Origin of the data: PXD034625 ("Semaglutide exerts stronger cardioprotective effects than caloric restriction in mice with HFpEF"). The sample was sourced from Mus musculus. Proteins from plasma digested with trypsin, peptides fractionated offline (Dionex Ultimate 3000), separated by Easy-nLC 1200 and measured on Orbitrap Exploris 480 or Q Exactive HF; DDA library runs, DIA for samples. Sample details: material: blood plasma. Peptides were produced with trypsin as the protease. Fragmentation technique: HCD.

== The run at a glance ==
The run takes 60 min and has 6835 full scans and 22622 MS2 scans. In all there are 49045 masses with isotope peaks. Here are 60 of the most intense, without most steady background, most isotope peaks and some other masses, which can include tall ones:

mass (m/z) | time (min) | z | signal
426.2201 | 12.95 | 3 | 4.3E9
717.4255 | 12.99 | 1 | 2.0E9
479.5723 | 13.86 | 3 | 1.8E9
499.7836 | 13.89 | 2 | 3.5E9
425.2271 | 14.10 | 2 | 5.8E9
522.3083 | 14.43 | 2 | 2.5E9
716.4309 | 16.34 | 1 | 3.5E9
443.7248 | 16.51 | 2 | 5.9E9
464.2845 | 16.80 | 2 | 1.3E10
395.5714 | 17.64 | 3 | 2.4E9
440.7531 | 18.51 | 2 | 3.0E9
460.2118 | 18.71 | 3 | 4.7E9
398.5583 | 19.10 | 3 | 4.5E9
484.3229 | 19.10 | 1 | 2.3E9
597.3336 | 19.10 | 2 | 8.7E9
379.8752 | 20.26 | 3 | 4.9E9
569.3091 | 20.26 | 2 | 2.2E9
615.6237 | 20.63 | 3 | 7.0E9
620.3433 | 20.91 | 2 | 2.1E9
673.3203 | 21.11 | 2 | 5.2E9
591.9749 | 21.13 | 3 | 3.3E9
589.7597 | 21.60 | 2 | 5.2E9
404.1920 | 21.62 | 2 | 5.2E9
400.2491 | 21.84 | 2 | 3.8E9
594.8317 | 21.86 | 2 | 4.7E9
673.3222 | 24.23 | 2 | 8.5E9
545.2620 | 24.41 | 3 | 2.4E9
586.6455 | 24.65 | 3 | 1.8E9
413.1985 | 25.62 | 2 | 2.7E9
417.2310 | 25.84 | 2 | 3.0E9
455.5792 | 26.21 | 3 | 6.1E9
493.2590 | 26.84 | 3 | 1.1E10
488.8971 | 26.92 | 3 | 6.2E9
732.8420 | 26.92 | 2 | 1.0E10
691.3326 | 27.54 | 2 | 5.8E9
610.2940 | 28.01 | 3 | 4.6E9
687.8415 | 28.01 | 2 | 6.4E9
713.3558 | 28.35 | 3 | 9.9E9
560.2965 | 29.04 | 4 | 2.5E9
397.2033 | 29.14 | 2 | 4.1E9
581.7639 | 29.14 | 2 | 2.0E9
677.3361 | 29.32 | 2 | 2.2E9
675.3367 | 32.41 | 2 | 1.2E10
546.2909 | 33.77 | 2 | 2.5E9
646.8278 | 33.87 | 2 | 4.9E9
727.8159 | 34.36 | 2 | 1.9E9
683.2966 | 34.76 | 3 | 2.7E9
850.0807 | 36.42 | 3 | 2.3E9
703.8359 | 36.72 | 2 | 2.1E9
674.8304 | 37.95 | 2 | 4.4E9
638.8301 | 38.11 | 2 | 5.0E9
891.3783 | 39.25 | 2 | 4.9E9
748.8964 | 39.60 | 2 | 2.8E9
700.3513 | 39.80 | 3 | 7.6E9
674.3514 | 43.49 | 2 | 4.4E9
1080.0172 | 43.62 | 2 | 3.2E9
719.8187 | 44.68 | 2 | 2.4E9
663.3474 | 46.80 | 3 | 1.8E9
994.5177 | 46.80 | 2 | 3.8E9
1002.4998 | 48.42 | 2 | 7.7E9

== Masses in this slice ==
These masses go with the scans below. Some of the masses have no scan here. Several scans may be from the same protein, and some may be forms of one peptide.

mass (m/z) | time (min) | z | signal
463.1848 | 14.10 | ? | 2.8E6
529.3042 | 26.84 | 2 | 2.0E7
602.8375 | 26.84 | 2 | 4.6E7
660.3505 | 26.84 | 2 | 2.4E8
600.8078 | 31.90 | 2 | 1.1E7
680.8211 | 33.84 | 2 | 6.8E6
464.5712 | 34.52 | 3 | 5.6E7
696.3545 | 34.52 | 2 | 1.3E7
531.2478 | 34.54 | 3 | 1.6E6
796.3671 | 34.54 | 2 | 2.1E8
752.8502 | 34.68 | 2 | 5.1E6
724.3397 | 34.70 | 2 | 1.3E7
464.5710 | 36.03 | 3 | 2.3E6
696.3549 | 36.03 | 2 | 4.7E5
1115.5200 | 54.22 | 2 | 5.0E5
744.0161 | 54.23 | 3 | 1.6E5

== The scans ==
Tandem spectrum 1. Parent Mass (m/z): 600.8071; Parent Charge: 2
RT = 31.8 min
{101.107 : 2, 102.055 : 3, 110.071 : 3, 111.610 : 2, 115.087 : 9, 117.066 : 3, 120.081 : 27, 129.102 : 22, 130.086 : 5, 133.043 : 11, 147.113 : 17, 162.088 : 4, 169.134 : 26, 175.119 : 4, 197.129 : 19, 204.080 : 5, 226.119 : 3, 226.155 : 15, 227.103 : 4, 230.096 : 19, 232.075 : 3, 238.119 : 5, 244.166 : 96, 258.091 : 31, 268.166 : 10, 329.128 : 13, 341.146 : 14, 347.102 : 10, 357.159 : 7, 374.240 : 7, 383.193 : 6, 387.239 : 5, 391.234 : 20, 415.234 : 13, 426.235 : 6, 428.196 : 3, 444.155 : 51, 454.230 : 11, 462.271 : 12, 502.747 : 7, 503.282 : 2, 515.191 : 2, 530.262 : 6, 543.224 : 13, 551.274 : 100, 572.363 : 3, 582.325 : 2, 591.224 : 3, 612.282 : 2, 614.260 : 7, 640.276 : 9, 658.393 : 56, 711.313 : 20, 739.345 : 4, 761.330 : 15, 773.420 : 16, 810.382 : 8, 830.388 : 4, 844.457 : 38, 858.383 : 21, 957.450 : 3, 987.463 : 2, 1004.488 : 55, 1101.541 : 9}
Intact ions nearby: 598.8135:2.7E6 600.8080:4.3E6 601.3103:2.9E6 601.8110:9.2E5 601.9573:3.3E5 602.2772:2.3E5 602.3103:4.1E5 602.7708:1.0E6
Match: VPC(+57.02)ADPVAFPK (0.99)
Protein: Serotransferrin (Tf, Q921I1)
Fragment ions:
{101.107 : 2 K immonium, 102.055 : 3 ?, 110.071 : 3 ?, 111.610 : 2 ?, 115.087 : 9 ?, 117.066 : 3 ?, 120.081 : 27 F immonium, 129.102 : 22 y1-H2O, 130.086 : 5 y1-NH3, 133.043 : 11 C(cam) immonium, 147.113 : 17 y1, 162.088 : 4 ?, 169.134 : 26 a2, 175.119 : 4 ?, 197.129 : 19 b2, 204.080 : 5 internal C(+57.02)A-CO, 226.119 : 3 ?, 226.155 : 15 y2-H2O, 227.103 : 4 ?, 230.096 : 19 internal PC(+57.02)-CO, 232.075 : 3 internal C(+57.02)A, 238.119 : 5 ?, 244.166 : 96 y2, 258.091 : 31 internal PC(+57.02), 268.166 : 10 internal PVA, 329.128 : 13 internal PC(+57.02)A, 341.146 : 14 ?, 347.102 : 10 internal C(+57.02)AD, 357.159 : 7 b3, 374.240 : 7 ?, 383.193 : 6 internal ADPV, 387.239 : 5 ?, 391.234 : 20 y3, 415.234 : 13 internal PVAF, 426.235 : 6 ?, 428.196 : 3 b4, 444.155 : 51 internal PC(+57.02)AD, 454.230 : 11 ?, 462.271 : 12 y4, 502.747 : 7 y9++, 503.282 : 2 ?, 515.191 : 2 ?, 530.262 : 6 ?, 543.224 : 13 b5, 551.274 : 100 y10++, 572.363 : 3 ?, 582.325 : 2 ?, 591.224 : 3 ?, 612.282 : 2 a6, 614.260 : 7 ?, 640.276 : 9 b6, 658.393 : 56 y6, 711.313 : 20 ?, 739.345 : 4 b7, 761.330 : 15 ?, 773.420 : 16 y7, 810.382 : 8 b8, 830.388 : 4 ?, 844.457 : 38 y8, 858.383 : 21 ?, 957.450 : 3 b9, 987.463 : 2 y9-NH3, 1004.488 : 55 y9, 1101.541 : 9 y10}

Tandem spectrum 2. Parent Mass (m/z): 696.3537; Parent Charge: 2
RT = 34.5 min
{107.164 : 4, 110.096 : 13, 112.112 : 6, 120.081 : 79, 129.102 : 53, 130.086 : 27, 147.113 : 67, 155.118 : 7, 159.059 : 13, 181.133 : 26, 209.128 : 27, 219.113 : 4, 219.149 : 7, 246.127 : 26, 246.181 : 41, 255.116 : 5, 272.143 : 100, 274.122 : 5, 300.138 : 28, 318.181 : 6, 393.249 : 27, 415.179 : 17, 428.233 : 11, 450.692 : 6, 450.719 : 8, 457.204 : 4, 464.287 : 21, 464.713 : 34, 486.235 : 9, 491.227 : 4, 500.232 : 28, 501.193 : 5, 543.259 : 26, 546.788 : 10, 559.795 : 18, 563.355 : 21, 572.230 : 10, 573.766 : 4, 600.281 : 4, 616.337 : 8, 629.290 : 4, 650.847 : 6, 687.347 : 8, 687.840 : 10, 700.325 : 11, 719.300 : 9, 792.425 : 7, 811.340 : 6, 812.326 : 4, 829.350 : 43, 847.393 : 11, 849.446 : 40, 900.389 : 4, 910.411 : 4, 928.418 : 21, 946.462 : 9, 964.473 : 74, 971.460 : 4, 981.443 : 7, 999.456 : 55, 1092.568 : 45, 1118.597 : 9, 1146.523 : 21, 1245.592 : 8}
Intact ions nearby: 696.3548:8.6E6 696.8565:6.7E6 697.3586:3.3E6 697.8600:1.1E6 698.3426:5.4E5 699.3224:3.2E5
Match: (+26.02)-C(+57.02)LKDGGGDVAFVK (0.25); something unlisted (0.75)
Protein: Serotransferrin (Tf, Q921I1), if the peptide is right
Fragment ions:
{107.164 : 4 ?, 110.096 : 13 ?, 112.112 : 6 ?, 120.081 : 79 F immonium, 129.102 : 53 y1-H2O, 130.086 : 27 y1-NH3, 147.113 : 67 y1, 155.118 : 7 ?, 159.059 : 13 a1, 181.133 : 26 ?, 209.128 : 27 ?, 219.113 : 4 internal AF, 219.149 : 7 ?, 246.127 : 26 ?, 246.181 : 41 y2, 255.116 : 5 ?, 272.143 : 100 a2, 274.122 : 5 ?, 300.138 : 28 b2, 318.181 : 6 internal VAF, 393.249 : 27 y3, 415.179 : 17 b8++, 428.233 : 11 b3, 450.692 : 6 ?, 450.719 : 8 ?, 457.204 : 4 ?, 464.287 : 21 y4, 464.713 : 34 b9++, 486.235 : 9 ?, 491.227 : 4 b10-H2O++, 500.232 : 28 b10++, 501.193 : 5 ?, 543.259 : 26 b4, 546.788 : 10 y11++, 559.795 : 18 ?, 563.355 : 21 y5, 572.230 : 10 ?, 573.766 : 4 b11++, 600.281 : 4 b5, 616.337 : 8 ?, 629.290 : 4 ?, 650.847 : 6 ?, 687.347 : 8 p-H2O++, 687.840 : 10 p-NH3++, 700.325 : 11 ?, 719.300 : 9 ?, 792.425 : 7 y8, 811.340 : 6 b8-H2O, 812.326 : 4 b8-NH3, 829.350 : 43 b8, 847.393 : 11 ?, 849.446 : 40 y9, 900.389 : 4 ?, 910.411 : 4 b9-H2O, 928.418 : 21 b9, 946.462 : 9 y10-H2O, 964.473 : 74 y10, 971.460 : 4 a10, 981.443 : 7 b10-H2O, 999.456 : 55 b10, 1092.568 : 45 y11, 1118.597 : 9 ?, 1146.523 : 21 b11, 1245.592 : 8 b12}

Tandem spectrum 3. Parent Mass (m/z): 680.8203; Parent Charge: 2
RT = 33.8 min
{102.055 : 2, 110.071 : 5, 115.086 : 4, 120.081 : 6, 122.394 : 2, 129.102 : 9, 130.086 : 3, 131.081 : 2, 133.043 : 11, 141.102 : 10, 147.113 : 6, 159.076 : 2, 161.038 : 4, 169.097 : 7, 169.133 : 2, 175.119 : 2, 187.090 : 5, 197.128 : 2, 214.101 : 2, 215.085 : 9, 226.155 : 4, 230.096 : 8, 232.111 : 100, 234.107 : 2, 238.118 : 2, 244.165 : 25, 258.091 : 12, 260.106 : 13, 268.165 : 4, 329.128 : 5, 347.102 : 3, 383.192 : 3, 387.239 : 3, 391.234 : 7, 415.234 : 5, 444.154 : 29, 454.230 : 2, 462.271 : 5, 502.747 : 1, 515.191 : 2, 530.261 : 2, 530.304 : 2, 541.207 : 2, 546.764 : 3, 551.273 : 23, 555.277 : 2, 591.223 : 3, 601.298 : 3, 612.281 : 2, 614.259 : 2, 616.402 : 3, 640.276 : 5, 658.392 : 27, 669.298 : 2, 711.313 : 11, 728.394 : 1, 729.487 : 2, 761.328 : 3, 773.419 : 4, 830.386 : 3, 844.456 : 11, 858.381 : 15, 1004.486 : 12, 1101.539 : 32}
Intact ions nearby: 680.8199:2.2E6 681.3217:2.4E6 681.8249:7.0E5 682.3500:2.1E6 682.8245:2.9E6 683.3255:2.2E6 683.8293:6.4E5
Against scan 1, the neutral mass is about 160.03 Da heavier. Recurring here: scan 1's y4, y6, y7, y8, y9, y9++, y10 and y10++.
Match: C(+57.02)VPC(+57.02)ADPVAFPK (0.99)
Protein: Serotransferrin (Tf, Q921I1)
Fragment ions:
{102.055 : 2 ?, 110.071 : 5 ?, 115.086 : 4 ?, 120.081 : 6 F immonium, 122.394 : 2 ?, 129.102 : 9 y1-H2O, 130.086 : 3 y1-NH3, 131.081 : 2 ?, 133.043 : 11 a1, 141.102 : 10 ?, 147.113 : 6 y1, 159.076 : 2 ?, 161.038 : 4 ?, 169.097 : 7 ?, 169.133 : 2 internal VP-CO, 175.119 : 2 ?, 187.090 : 5 ?, 197.128 : 2 internal VP, 214.101 : 2 ?, 215.085 : 9 ?, 226.155 : 4 y2-H2O, 230.096 : 8 internal PC(+57.02)-CO, 232.111 : 100 a2, 234.107 : 2 ?, 238.118 : 2 ?, 244.165 : 25 y2, 258.091 : 12 internal PC(+57.02), 260.106 : 13 b2, 268.165 : 4 internal PVA, 329.128 : 5 internal PC(+57.02)A, 347.102 : 3 internal C(+57.02)AD, 383.192 : 3 internal ADPV, 387.239 : 3 ?, 391.234 : 7 y3, 415.234 : 5 internal PVAF, 444.154 : 29 internal PC(+57.02)AD, 454.230 : 2 ?, 462.271 : 5 y4, 502.747 : 1 y9++, 515.191 : 2 ?, 530.261 : 2 ?, 530.304 : 2 ?, 541.207 : 2 internal PC(+57.02)ADP, 546.764 : 3 ?, 551.273 : 23 y10++, 555.277 : 2 ?, 591.223 : 3 ?, 601.298 : 3 ?, 612.281 : 2 ?, 614.259 : 2 ?, 616.402 : 3 ?, 640.276 : 5 internal PC(+57.02)ADPV, 658.392 : 27 y6, 669.298 : 2 ?, 711.313 : 11 ?, 728.394 : 1 ?, 729.487 : 2 ?, 761.328 : 3 ?, 773.419 : 4 y7, 830.386 : 3 ?, 844.456 : 11 y8, 858.381 : 15 ?, 1004.486 : 12 y9, 1101.539 : 32 y10}

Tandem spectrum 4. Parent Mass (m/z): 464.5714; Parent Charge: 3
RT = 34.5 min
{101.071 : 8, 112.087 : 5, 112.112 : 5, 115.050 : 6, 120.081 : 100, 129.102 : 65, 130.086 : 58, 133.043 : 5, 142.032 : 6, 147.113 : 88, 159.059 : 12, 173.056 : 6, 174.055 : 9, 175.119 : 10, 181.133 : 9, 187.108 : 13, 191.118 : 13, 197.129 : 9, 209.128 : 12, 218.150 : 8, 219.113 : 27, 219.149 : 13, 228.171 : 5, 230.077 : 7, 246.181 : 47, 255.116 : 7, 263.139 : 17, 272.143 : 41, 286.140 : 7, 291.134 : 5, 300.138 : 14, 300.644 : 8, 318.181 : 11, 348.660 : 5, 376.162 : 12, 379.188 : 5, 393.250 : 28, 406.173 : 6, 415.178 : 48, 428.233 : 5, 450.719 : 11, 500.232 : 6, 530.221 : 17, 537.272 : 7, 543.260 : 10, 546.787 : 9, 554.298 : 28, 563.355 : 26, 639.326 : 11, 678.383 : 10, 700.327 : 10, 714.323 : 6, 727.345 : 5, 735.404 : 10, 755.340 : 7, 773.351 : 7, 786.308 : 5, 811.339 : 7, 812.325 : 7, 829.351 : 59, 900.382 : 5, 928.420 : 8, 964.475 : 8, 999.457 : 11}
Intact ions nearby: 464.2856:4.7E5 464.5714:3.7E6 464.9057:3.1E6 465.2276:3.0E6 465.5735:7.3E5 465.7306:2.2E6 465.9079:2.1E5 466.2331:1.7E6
Match: (+26.02)-C(+57.02)LKDGGGDVAFVK (0.85); something unlisted (0.15)
Protein: Serotransferrin (Tf, Q921I1)
Fragment ions:
{101.071 : 8 ?, 112.087 : 5 ?, 112.112 : 5 ?, 115.050 : 6 internal GG, 120.081 : 100 F immonium, 129.102 : 65 y1-H2O, 130.086 : 58 y1-NH3, 133.043 : 5 C(cam) immonium, 142.032 : 6 ?, 147.113 : 88 y1, 159.059 : 12 a1, 173.056 : 6 internal DG, 174.055 : 9 ?, 175.119 : 10 ?, 181.133 : 9 ?, 187.108 : 13 ?, 191.118 : 13 internal AF-CO, 197.129 : 9 y3++, 209.128 : 12 ?, 218.150 : 8 ?, 219.113 : 27 internal AF, 219.149 : 13 ?, 228.171 : 5 y2-H2O, 230.077 : 7 internal DGG, 246.181 : 47 y2, 255.116 : 7 ?, 263.139 : 17 ?, 272.143 : 41 a2, 286.140 : 7 internal DVA, 291.134 : 5 ?, 300.138 : 14 b2, 300.644 : 8 b5++, 318.181 : 11 internal VAF, 348.660 : 5 b7-H2O++, 376.162 : 12 ?, 379.188 : 5 ?, 393.250 : 28 y3, 406.173 : 6 b8-H2O++, 415.178 : 48 b8++, 428.233 : 5 b3, 450.719 : 11 ?, 500.232 : 6 b10++, 530.221 : 17 ?, 537.272 : 7 ?, 543.260 : 10 b4, 546.787 : 9 y11++, 554.298 : 28 ?, 563.355 : 26 y5, 639.326 : 11 ?, 678.383 : 10 y6, 700.327 : 10 ?, 714.323 : 6 b7, 727.345 : 5 ?, 735.404 : 10 y7, 755.340 : 7 ?, 773.351 : 7 ?, 786.308 : 5 ?, 811.339 : 7 b8-H2O, 812.325 : 7 b8-NH3, 829.351 : 59 b8, 900.382 : 5 ?, 928.420 : 8 b9, 964.475 : 8 y10, 999.457 : 11 b10}

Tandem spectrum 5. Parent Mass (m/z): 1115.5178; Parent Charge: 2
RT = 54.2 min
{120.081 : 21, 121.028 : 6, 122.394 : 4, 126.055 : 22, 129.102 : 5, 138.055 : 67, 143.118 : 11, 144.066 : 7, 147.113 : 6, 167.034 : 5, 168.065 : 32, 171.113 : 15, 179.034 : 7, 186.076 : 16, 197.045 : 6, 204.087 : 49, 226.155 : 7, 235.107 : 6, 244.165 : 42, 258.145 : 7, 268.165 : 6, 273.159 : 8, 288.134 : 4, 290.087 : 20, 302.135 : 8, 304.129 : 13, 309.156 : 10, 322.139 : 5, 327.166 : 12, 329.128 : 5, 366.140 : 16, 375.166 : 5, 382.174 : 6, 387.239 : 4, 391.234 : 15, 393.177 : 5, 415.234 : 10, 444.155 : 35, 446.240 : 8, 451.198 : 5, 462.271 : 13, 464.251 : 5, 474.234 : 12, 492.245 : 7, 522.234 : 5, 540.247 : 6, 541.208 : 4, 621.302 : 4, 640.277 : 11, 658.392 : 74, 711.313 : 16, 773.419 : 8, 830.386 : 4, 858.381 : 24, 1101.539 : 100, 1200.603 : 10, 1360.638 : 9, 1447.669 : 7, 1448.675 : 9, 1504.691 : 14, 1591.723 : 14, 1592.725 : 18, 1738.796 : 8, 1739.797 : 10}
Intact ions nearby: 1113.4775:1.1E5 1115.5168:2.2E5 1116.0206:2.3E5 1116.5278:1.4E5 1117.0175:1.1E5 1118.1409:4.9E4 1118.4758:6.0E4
Compared with scan 3, the neutral mass is about 869.39 Da heavier. The peaks in common include that scan's y1, y2, y3, y4, y6, y7 and y10.
Match: AVSSFFSGSC(+57.02)VPC(+57.02)ADPVAFPK (0.99)
Protein: Serotransferrin (Tf, Q921I1)
Fragment ions:
{120.081 : 21 F immonium, 121.028 : 6 ?, 122.394 : 4 ?, 126.055 : 22 ?, 129.102 : 5 y1-H2O, 138.055 : 67 ?, 143.118 : 11 a2, 144.066 : 7 ?, 147.113 : 6 y1, 167.034 : 5 ?, 168.065 : 32 ?, 171.113 : 15 b2, 179.034 : 7 ?, 186.076 : 16 ?, 197.045 : 6 ?, 204.087 : 49 ?, 226.155 : 7 y2-H2O, 235.107 : 6 internal SF, 244.165 : 42 y2, 258.145 : 7 b3, 268.165 : 6 internal PVA, 273.159 : 8 ?, 288.134 : 4 ?, 290.087 : 20 ?, 302.135 : 8 ?, 304.129 : 13 internal SSF-H2O, 309.156 : 10 ?, 322.139 : 5 internal SSF, 327.166 : 12 b4-H2O, 329.128 : 5 internal PC(+57.02)A, 366.140 : 16 ?, 375.166 : 5 ?, 382.174 : 6 internal SFF, 387.239 : 4 ?, 391.234 : 15 y3, 393.177 : 5 ?, 415.234 : 10 internal PVAF, 444.155 : 35 internal PC(+57.02)AD, 446.240 : 8 ?, 451.198 : 5 ?, 462.271 : 13 y4, 464.251 : 5 a5, 474.234 : 12 b5-H2O, 492.245 : 7 b5, 522.234 : 5 ?, 540.247 : 6 ?, 541.208 : 4 internal PC(+57.02)ADP, 621.302 : 4 b6-H2O, 640.277 : 11 internal PC(+57.02)ADPV, 658.392 : 74 y6, 711.313 : 16 ?, 773.419 : 8 y7, 830.386 : 4 ?, 858.381 : 24 ?, 1101.539 : 100 y10, 1200.603 : 10 y11, 1360.638 : 9 y12, 1447.669 : 7 y13, 1448.675 : 9 y13 M+1, 1504.691 : 14 y14, 1591.723 : 14 y15, 1592.725 : 18 y15 M+1, 1738.796 : 8 y16, 1739.797 : 10 y16 M+1}

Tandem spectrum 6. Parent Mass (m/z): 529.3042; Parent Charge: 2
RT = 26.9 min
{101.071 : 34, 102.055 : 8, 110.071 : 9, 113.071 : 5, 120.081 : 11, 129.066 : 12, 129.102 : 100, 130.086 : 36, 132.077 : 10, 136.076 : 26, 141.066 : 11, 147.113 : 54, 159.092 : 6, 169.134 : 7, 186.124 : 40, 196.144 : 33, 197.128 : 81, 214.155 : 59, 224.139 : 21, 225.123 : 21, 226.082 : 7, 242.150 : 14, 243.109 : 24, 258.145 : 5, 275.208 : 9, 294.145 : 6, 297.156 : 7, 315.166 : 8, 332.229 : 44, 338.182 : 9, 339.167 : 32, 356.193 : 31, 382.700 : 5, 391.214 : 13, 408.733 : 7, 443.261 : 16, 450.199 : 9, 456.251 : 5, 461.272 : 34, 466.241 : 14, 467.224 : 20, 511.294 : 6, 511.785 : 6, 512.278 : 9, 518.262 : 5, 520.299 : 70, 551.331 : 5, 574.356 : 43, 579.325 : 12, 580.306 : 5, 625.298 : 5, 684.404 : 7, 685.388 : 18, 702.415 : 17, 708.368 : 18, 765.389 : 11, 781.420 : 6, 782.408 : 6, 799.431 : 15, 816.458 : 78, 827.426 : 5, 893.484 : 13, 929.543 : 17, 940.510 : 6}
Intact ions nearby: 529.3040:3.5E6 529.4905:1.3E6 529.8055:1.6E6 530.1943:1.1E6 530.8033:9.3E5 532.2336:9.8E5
Match: QLNQLEGKK (0.99)
Protein: Serotransferrin (Tf, Q921I1)
Fragment ions:
{101.071 : 34 a1, 102.055 : 8 E immonium, 110.071 : 9 ?, 113.071 : 5 ?, 120.081 : 11 ?, 129.066 : 12 ?, 129.102 : 100 y1-H2O, 130.086 : 36 y1-NH3, 132.077 : 10 ?, 136.076 : 26 ?, 141.066 : 11 ?, 147.113 : 54 y1, 159.092 : 6 ?, 169.134 : 7 ?, 186.124 : 40 internal GK, 196.144 : 33 ?, 197.128 : 81 ?, 214.155 : 59 a2, 224.139 : 21 b2-H2O, 225.123 : 21 b2-NH3, 226.082 : 7 ?, 242.150 : 14 b2, 243.109 : 24 internal NQ, 258.145 : 5 ?, 275.208 : 9 y2, 294.145 : 6 ?, 297.156 : 7 internal EGK-H2O, 315.166 : 8 internal EGK, 332.229 : 44 y3, 338.182 : 9 b3-H2O, 339.167 : 32 b3-NH3, 356.193 : 31 b3, 382.700 : 5 ?, 391.214 : 13 ?, 408.733 : 7 y7++, 443.261 : 16 y4-H2O, 450.199 : 9 ?, 456.251 : 5 b8++, 461.272 : 34 y4, 466.241 : 14 b4-H2O, 467.224 : 20 b4-NH3, 511.294 : 6 ?, 511.785 : 6 ?, 512.278 : 9 ?, 518.262 : 5 ?, 520.299 : 70 p-H2O++, 551.331 : 5 ?, 574.356 : 43 y5, 579.325 : 12 b5-H2O, 580.306 : 5 b5-NH3, 625.298 : 5 ?, 684.404 : 7 y6-H2O, 685.388 : 18 y6-NH3, 702.415 : 17 y6, 708.368 : 18 b6-H2O, 765.389 : 11 b7-H2O, 781.420 : 6 ?, 782.408 : 6 ?, 799.431 : 15 y7-NH3, 816.458 : 78 y7, 827.426 : 5 ?, 893.484 : 13 b8-H2O, 929.543 : 17 y8, 940.510 : 6 ?}

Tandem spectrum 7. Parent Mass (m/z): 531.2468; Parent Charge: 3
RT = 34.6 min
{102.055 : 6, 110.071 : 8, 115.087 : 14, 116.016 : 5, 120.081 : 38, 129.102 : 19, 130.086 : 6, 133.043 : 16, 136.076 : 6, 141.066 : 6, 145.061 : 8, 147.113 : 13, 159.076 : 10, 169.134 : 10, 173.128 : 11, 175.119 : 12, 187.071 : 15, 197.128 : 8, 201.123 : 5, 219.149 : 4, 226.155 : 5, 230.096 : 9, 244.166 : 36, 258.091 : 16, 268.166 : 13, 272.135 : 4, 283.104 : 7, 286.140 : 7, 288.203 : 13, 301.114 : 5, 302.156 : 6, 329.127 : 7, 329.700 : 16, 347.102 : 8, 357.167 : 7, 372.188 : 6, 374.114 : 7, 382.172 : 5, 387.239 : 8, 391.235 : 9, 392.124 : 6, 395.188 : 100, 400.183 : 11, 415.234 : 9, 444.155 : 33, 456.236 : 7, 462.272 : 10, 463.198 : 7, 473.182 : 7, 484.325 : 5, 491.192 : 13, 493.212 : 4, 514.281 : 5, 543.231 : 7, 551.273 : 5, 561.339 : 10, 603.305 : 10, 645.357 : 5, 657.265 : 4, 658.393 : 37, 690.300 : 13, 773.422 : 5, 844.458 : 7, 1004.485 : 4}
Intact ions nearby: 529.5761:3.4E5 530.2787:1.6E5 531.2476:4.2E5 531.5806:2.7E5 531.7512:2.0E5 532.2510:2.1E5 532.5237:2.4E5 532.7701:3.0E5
Against scan 3, this peptide measures about 231.09 Da heavier. The peaks in common include that scan's y2, y3, y4, y6, y7, y8, y9 and y10++. Shifted by that mass: scan 3's b2 to 491.192 (b5 here).
Match: SGSC(+57.02)VPC(+57.02)ADPVAFPK (0.99)
Protein: Serotransferrin (Tf, Q921I1)
Fragment ions:
{102.055 : 6 ?, 110.071 : 8 ?, 115.087 : 14 ?, 116.016 : 5 ?, 120.081 : 38 F immonium, 129.102 : 19 y1-H2O, 130.086 : 6 y1-NH3, 133.043 : 16 C(cam) immonium, 136.076 : 6 ?, 141.066 : 6 ?, 145.061 : 8 b2, 147.113 : 13 y1, 159.076 : 10 ?, 169.134 : 10 ?, 173.128 : 11 ?, 175.119 : 12 ?, 187.071 : 15 ?, 197.128 : 8 ?, 201.123 : 5 ?, 219.149 : 4 ?, 226.155 : 5 y2-H2O, 230.096 : 9 ?, 244.166 : 36 y2, 258.091 : 16 ?, 268.166 : 13 internal PVA, 272.135 : 4 ?, 283.104 : 7 ?, 286.140 : 7 ?, 288.203 : 13 ?, 301.114 : 5 ?, 302.156 : 6 ?, 329.127 : 7 internal PC(+57.02)A, 329.700 : 16 y6++, 347.102 : 8 internal C(+57.02)AD, 357.167 : 7 ?, 372.188 : 6 ?, 374.114 : 7 b4-H2O, 382.172 : 5 ?, 387.239 : 8 ?, 391.235 : 9 y3, 392.124 : 6 b4, 395.188 : 100 ?, 400.183 : 11 ?, 415.234 : 9 internal PVAF, 444.155 : 33 internal PC(+57.02)AD, 456.236 : 7 ?, 462.272 : 10 y4, 463.198 : 7 a5, 473.182 : 7 b5-H2O, 484.325 : 5 ?, 491.192 : 13 b5, 493.212 : 4 ?, 514.281 : 5 ?, 543.231 : 7 ?, 551.273 : 5 y10++, 561.339 : 10 y5, 603.305 : 10 ?, 645.357 : 5 ?, 657.265 : 4 ?, 658.393 : 37 y6, 690.300 : 13 ?, 773.422 : 5 y7, 844.458 : 7 y8, 1004.485 : 4 y9}

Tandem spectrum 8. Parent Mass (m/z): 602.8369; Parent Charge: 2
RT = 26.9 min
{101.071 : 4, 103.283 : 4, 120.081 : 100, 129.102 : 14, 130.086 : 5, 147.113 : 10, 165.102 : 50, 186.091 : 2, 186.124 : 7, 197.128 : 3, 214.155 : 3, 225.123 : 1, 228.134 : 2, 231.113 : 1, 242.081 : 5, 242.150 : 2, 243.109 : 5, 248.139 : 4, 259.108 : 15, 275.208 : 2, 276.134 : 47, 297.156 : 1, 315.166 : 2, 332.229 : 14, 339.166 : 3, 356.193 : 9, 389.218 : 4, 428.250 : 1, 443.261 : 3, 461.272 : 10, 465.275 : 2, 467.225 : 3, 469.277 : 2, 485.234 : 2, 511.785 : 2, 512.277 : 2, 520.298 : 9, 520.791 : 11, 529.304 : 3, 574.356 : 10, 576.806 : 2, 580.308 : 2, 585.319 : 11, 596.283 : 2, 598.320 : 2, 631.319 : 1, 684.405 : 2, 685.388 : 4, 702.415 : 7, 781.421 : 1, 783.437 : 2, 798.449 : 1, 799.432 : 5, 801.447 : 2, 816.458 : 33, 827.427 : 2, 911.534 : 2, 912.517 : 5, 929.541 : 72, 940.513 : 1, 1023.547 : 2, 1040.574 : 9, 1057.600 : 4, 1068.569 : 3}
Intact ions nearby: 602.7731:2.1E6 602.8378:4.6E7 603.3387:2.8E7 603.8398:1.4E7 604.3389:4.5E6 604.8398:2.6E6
Against scan 6, this peptide measures about 147.07 Da heavier. The two peak together, so the shorter may have broken off the longer in the ion source. Recurring here: scan 6's y1, y2, y3, y4, y5, y6, y7 and y8. Shifted by that mass: that scan's b2 to 389.218 (b3 here).
Match: FQLNQLEGKK (0.99)
Protein: Serotransferrin (Tf, Q921I1)
Fragment ions:
{101.071 : 4 Q immonium, 103.283 : 4 ?, 120.081 : 100 F immonium, 129.102 : 14 y1-H2O, 130.086 : 5 y1-NH3, 147.113 : 10 y1, 165.102 : 50 ?, 186.091 : 2 ?, 186.124 : 7 internal GK, 197.128 : 3 ?, 214.155 : 3 internal QL-CO, 225.123 : 1 ?, 228.134 : 2 internal LN, 231.113 : 1 ?, 242.081 : 5 ?, 242.150 : 2 internal QL, 243.109 : 5 internal NQ, 248.139 : 4 a2, 259.108 : 15 b2-NH3, 275.208 : 2 y2, 276.134 : 47 b2, 297.156 : 1 internal EGK-H2O, 315.166 : 2 internal EGK, 332.229 : 14 y3, 339.166 : 3 ?, 356.193 : 9 internal QLN, 389.218 : 4 b3, 428.250 : 1 internal LEGK, 443.261 : 3 y4-H2O, 461.272 : 10 y4, 465.275 : 2 y8++, 467.225 : 3 ?, 469.277 : 2 internal LNQL, 485.234 : 2 internal NQLE, 511.785 : 2 ?, 512.277 : 2 ?, 520.298 : 9 y9-H2O++, 520.791 : 11 y9-NH3++, 529.304 : 3 y9++, 574.356 : 10 y5, 576.806 : 2 ?, 580.308 : 2 ?, 585.319 : 11 ?, 596.283 : 2 ?, 598.320 : 2 ?, 631.319 : 1 b5, 684.405 : 2 y6-H2O, 685.388 : 4 y6-NH3, 702.415 : 7 y6, 781.421 : 1 ?, 783.437 : 2 ?, 798.449 : 1 y7-H2O, 799.432 : 5 y7-NH3, 801.447 : 2 ?, 816.458 : 33 y7, 827.427 : 2 ?, 911.534 : 2 y8-H2O, 912.517 : 5 y8-NH3, 929.541 : 72 y8, 940.513 : 1 ?, 1023.547 : 2 ?, 1040.574 : 9 y9-NH3, 1057.600 : 4 y9, 1068.569 : 3 ?}

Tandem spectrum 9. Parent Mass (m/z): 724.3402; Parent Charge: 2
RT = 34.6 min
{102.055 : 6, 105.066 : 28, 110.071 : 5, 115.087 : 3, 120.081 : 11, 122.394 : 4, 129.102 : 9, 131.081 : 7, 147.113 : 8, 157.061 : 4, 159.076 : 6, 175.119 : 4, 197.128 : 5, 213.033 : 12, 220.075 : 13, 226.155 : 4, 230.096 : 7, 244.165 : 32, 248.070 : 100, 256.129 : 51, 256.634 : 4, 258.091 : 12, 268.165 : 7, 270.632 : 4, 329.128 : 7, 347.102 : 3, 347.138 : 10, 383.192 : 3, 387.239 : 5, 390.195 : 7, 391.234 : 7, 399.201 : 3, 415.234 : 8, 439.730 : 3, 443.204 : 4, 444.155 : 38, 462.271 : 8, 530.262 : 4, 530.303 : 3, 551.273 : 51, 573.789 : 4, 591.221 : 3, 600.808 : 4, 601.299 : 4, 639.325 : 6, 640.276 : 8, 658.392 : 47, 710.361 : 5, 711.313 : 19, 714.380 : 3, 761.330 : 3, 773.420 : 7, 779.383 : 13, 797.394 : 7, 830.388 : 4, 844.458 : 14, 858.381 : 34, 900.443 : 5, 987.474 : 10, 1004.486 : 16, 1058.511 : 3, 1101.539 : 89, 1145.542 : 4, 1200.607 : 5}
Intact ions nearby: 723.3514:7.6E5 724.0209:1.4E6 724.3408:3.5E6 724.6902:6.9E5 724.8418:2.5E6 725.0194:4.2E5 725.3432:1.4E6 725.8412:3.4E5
Compared with scan 3, this peptide measures about 87.04 Da heavier. The peaks in common include scan 3's y3, y4, y6, y7, y8, y9, y10 and y10++. Moved by the same mass: scan 3's b2 to 347.138 (b3 here).
Match: SC(+57.02)VPC(+57.02)ADPVAFPK (0.99)
Protein: Serotransferrin (Tf, Q921I1)
Fragment ions:
{102.055 : 6 ?, 105.066 : 28 ?, 110.071 : 5 ?, 115.087 : 3 ?, 120.081 : 11 F immonium, 122.394 : 4 ?, 129.102 : 9 y1-H2O, 131.081 : 7 ?, 147.113 : 8 y1, 157.061 : 4 ?, 159.076 : 6 ?, 175.119 : 4 ?, 197.128 : 5 internal VP, 213.033 : 12 ?, 220.075 : 13 a2, 226.155 : 4 y2-H2O, 230.096 : 7 internal PC(+57.02)-CO, 244.165 : 32 y2, 248.070 : 100 b2, 256.129 : 51 ?, 256.634 : 4 ?, 258.091 : 12 internal PC(+57.02), 268.165 : 7 internal PVA, 270.632 : 4 ?, 329.128 : 7 b3-H2O, 347.102 : 3 internal C(+57.02)AD, 347.138 : 10 b3, 383.192 : 3 internal ADPV, 387.239 : 5 ?, 390.195 : 7 ?, 391.234 : 7 y3, 399.201 : 3 ?, 415.234 : 8 internal PVAF, 439.730 : 3 ?, 443.204 : 4 ?, 444.155 : 38 internal PC(+57.02)AD, 462.271 : 8 y4, 530.262 : 4 ?, 530.303 : 3 ?, 551.273 : 51 y10++, 573.789 : 4 ?, 591.221 : 3 ?, 600.808 : 4 y11++, 601.299 : 4 ?, 639.325 : 6 ?, 640.276 : 8 internal PC(+57.02)ADPV, 658.392 : 47 y6, 710.361 : 5 ?, 711.313 : 19 ?, 714.380 : 3 ?, 761.330 : 3 ?, 773.420 : 7 y7, 779.383 : 13 ?, 797.394 : 7 ?, 830.388 : 4 ?, 844.458 : 14 y8, 858.381 : 34 ?, 900.443 : 5 ?, 987.474 : 10 ?, 1004.486 : 16 y9, 1058.511 : 3 ?, 1101.539 : 89 y10, 1145.542 : 4 ?, 1200.607 : 5 y11}

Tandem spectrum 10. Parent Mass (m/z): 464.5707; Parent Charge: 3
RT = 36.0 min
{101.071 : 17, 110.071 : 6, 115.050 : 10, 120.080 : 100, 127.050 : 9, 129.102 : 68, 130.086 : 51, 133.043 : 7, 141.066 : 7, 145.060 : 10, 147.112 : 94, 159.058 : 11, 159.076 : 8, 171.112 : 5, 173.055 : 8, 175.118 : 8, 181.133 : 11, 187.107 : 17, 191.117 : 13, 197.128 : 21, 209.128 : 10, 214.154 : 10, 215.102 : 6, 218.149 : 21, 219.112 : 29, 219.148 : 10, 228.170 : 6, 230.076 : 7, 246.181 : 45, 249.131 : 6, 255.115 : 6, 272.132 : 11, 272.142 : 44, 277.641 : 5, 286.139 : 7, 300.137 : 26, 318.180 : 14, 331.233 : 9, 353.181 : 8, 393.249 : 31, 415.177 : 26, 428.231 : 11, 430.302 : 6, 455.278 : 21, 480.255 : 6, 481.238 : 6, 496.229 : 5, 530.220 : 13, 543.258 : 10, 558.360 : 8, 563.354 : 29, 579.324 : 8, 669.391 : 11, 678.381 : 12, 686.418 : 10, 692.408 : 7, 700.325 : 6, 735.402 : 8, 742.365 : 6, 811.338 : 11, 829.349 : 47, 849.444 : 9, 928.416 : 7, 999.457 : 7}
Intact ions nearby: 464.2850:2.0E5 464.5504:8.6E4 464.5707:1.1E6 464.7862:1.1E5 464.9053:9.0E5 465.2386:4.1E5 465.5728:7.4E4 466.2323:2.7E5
The same precursor as scan 4, but 2 min later. Recurring here: scan 4's b10, y1, y2, y3, y3++, y5, y6 and y7.
Match: (+26.02)-C(+57.02)LKDGGGDVAFVK (0.90)
Protein: Serotransferrin (Tf, Q921I1)
Fragment ions:
{101.071 : 17 ?, 110.071 : 6 ?, 115.050 : 10 internal GG, 120.080 : 100 F immonium, 127.050 : 9 ?, 129.102 : 68 y1-H2O, 130.086 : 51 y1-NH3, 133.043 : 7 C(cam) immonium, 141.066 : 7 ?, 145.060 : 10 internal DG-CO, 147.112 : 94 y1, 159.058 : 11 a1, 159.076 : 8 ?, 171.112 : 5 internal VA, 173.055 : 8 internal DG, 175.118 : 8 ?, 181.133 : 11 ?, 187.107 : 17 internal DV-CO, 191.117 : 13 internal AF-CO, 197.128 : 21 y3++, 209.128 : 10 ?, 214.154 : 10 ?, 215.102 : 6 internal DV, 218.149 : 21 ?, 219.112 : 29 internal AF, 219.148 : 10 ?, 228.170 : 6 y2-H2O, 230.076 : 7 internal DGG, 246.181 : 45 y2, 249.131 : 6 ?, 255.115 : 6 ?, 272.132 : 11 b4++, 272.142 : 44 a2, 277.641 : 5 ?, 286.139 : 7 internal DVA, 300.137 : 26 b2, 318.180 : 14 internal VAF, 331.233 : 9 ?, 353.181 : 8 ?, 393.249 : 31 y3, 415.177 : 26 b8++, 428.231 : 11 b3, 430.302 : 6 ?, 455.278 : 21 ?, 480.255 : 6 ?, 481.238 : 6 ?, 496.229 : 5 ?, 530.220 : 13 ?, 543.258 : 10 b4, 558.360 : 8 ?, 563.354 : 29 y5, 579.324 : 8 ?, 669.391 : 11 ?, 678.381 : 12 y6, 686.418 : 10 ?, 692.408 : 7 ?, 700.325 : 6 ?, 735.402 : 8 y7, 742.365 : 6 ?, 811.338 : 11 b8-H2O, 829.349 : 47 b8, 849.444 : 9 y9, 928.416 : 7 b9, 999.457 : 7 b10}

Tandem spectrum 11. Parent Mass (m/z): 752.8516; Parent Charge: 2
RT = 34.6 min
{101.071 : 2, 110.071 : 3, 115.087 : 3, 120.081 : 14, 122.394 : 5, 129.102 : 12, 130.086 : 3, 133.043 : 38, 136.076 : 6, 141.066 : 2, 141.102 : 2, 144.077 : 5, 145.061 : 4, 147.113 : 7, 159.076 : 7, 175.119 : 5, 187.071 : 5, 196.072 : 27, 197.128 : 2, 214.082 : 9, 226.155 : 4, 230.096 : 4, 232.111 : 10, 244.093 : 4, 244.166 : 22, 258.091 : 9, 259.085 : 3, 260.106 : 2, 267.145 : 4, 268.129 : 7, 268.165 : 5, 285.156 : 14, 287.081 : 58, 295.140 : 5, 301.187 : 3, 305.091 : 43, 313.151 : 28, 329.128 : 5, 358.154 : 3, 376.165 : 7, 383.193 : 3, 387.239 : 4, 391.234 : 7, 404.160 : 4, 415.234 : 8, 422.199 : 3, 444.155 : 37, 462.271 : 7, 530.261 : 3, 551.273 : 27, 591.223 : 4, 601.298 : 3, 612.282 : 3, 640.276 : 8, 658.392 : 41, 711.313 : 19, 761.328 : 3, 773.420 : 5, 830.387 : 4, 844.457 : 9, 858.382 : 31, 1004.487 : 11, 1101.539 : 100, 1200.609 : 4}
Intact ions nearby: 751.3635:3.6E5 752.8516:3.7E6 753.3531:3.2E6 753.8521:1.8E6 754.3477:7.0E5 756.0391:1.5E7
Compared with scan 9, the neutral mass is about 57.02 Da heavier. The two peak together, so the shorter may have broken off the longer in the ion source. The peaks in common include that scan's y4, y6, y7, y8, y9, y10, y10++ and y11. Moved by the same mass: scan 9's b2 to 305.091 (b3 here), b3 to 404.160 (b4 here).
Match: GSC(+57.02)VPC(+57.02)ADPVAFPK (0.99)
Protein: Serotransferrin (Tf, Q921I1)
Fragment ions:
{101.071 : 2 ?, 110.071 : 3 ?, 115.087 : 3 ?, 120.081 : 14 F immonium, 122.394 : 5 ?, 129.102 : 12 y1-H2O, 130.086 : 3 y1-NH3, 133.043 : 38 C(cam) immonium, 136.076 : 6 ?, 141.066 : 2 ?, 141.102 : 2 ?, 144.077 : 5 ?, 145.061 : 4 b2, 147.113 : 7 y1, 159.076 : 7 internal AD-CO, 175.119 : 5 ?, 187.071 : 5 internal AD, 196.072 : 27 ?, 197.128 : 2 internal VP, 214.082 : 9 ?, 226.155 : 4 y2-H2O, 230.096 : 4 internal PC(+57.02)-CO, 232.111 : 10 internal C(+57.02)V-CO, 244.093 : 4 ?, 244.166 : 22 y2, 258.091 : 9 internal PC(+57.02), 259.085 : 3 ?, 260.106 : 2 internal C(+57.02)V, 267.145 : 4 ?, 268.129 : 7 ?, 268.165 : 5 internal PVA, 285.156 : 14 ?, 287.081 : 58 b3-H2O, 295.140 : 5 ?, 301.187 : 3 ?, 305.091 : 43 b3, 313.151 : 28 ?, 329.128 : 5 internal PC(+57.02)A, 358.154 : 3 ?, 376.165 : 7 a4, 383.193 : 3 internal ADPV, 387.239 : 4 ?, 391.234 : 7 y3, 404.160 : 4 b4, 415.234 : 8 internal PVAF, 422.199 : 3 ?, 444.155 : 37 internal PC(+57.02)AD, 462.271 : 7 y4, 530.261 : 3 ?, 551.273 : 27 y10++, 591.223 : 4 ?, 601.298 : 3 ?, 612.282 : 3 ?, 640.276 : 8 internal PC(+57.02)ADPV, 658.392 : 41 y6, 711.313 : 19 ?, 761.328 : 3 ?, 773.420 : 5 y7, 830.387 : 4 ?, 844.457 : 9 y8, 858.382 : 31 ?, 1004.487 : 11 y9, 1101.539 : 100 y10, 1200.609 : 4 y11}

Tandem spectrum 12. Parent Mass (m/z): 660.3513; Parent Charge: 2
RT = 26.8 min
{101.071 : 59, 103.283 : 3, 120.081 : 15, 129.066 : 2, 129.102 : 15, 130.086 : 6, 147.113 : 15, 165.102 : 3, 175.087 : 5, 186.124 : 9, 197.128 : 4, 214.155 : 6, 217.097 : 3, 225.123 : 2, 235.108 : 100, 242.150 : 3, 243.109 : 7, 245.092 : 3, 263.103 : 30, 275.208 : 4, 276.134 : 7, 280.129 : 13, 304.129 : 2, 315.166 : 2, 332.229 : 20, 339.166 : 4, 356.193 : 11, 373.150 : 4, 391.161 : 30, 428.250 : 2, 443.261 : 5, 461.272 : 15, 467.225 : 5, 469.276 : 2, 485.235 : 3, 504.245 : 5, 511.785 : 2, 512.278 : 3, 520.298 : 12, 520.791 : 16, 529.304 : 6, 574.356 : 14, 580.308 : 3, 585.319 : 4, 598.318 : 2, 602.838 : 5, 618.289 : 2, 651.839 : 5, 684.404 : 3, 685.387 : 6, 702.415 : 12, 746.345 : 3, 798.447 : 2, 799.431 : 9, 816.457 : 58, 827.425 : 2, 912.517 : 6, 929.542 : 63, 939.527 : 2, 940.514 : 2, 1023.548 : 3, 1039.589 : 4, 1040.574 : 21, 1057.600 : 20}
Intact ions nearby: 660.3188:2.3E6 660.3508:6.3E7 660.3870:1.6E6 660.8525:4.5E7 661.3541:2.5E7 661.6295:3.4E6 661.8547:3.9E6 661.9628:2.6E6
Against scan 8, this peptide measures about 115.03 Da heavier. The two peak together, so the shorter may have broken off the longer in the ion source. Shared peaks include scan 8's y3, y4, y5, y6, y7, y8, y9 and y9++. Shifted by that mass: that scan's b2 to 391.161 (b3 here), b3 to 504.245 (b4 here), b5 to 746.345 (b6 here).
Match: DFQLNQLEGKK (0.99)
Protein: Serotransferrin (Tf, Q921I1)
Fragment ions:
{101.071 : 59 Q immonium, 103.283 : 3 ?, 120.081 : 15 F immonium, 129.066 : 2 ?, 129.102 : 15 y1-H2O, 130.086 : 6 y1-NH3, 147.113 : 15 y1, 165.102 : 3 ?, 175.087 : 5 ?, 186.124 : 9 internal GK, 197.128 : 4 ?, 214.155 : 6 internal QL-CO, 217.097 : 3 ?, 225.123 : 2 ?, 235.108 : 100 a2, 242.150 : 3 internal QL, 243.109 : 7 internal NQ, 245.092 : 3 b2-H2O, 263.103 : 30 b2, 275.208 : 4 y2, 276.134 : 7 internal FQ, 280.129 : 13 ?, 304.129 : 2 ?, 315.166 : 2 internal EGK, 332.229 : 20 y3, 339.166 : 4 ?, 356.193 : 11 internal QLN, 373.150 : 4 b3-H2O, 391.161 : 30 b3, 428.250 : 2 internal LEGK, 443.261 : 5 y4-H2O, 461.272 : 15 y4, 467.225 : 5 ?, 469.276 : 2 internal LNQL, 485.235 : 3 internal NQLE, 504.245 : 5 b4, 511.785 : 2 ?, 512.278 : 3 ?, 520.298 : 12 y9-H2O++, 520.791 : 16 y9-NH3++, 529.304 : 6 y9++, 574.356 : 14 y5, 580.308 : 3 ?, 585.319 : 4 ?, 598.318 : 2 ?, 602.838 : 5 y10++, 618.289 : 2 b5, 651.839 : 5 p-NH3++, 684.404 : 3 y6-H2O, 685.387 : 6 y6-NH3, 702.415 : 12 y6, 746.345 : 3 b6, 798.447 : 2 y7-H2O, 799.431 : 9 y7-NH3, 816.457 : 58 y7, 827.425 : 2 ?, 912.517 : 6 y8-NH3, 929.542 : 63 y8, 939.527 : 2 ?, 940.514 : 2 ?, 1023.548 : 3 ?, 1039.589 : 4 y9-H2O, 1040.574 : 21 y9-NH3, 1057.600 : 20 y9}

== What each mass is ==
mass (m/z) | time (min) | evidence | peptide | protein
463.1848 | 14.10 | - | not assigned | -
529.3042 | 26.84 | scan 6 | QLNQLEGKK | Tf
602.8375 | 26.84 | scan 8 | FQLNQLEGKK | Tf
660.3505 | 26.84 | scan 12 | DFQLNQLEGKK | Tf
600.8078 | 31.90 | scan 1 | VPC(+57.02)ADPVAFPK | Tf
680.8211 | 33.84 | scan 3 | C(+57.02)VPC(+57.02)ADPVAFPK | Tf
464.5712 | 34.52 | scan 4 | (+26.02)-C(+57.02)LKDGGGDVAFVK | Tf
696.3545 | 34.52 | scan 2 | (+26.02)-C(+57.02)LKDGGGDVAFVK (only a guess) | Tf, if the peptide is right
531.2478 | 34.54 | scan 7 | SGSC(+57.02)VPC(+57.02)ADPVAFPK | Tf
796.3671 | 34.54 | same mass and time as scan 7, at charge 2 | SGSC(+57.02)VPC(+57.02)ADPVAFPK | Tf
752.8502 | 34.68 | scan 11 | GSC(+57.02)VPC(+57.02)ADPVAFPK | Tf
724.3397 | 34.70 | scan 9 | SC(+57.02)VPC(+57.02)ADPVAFPK | Tf
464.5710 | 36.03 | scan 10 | (+26.02)-C(+57.02)LKDGGGDVAFVK | Tf
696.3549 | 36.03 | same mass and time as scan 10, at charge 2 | (+26.02)-C(+57.02)LKDGGGDVAFVK | Tf
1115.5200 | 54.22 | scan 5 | AVSSFFSGSC(+57.02)VPC(+57.02)ADPVAFPK | Tf
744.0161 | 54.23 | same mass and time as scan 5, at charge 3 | AVSSFFSGSC(+57.02)VPC(+57.02)ADPVAFPK | Tf

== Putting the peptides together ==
- Scans 1, 3, 4, 5, 6, 7, 8, 9, 10, 11 and 12: 10 peptides of Serotransferrin (Tf, Q921I1). These scans cover residues 125-135, 168-188 and 213-225 of its 697 residues. Scan 2 may belong here too.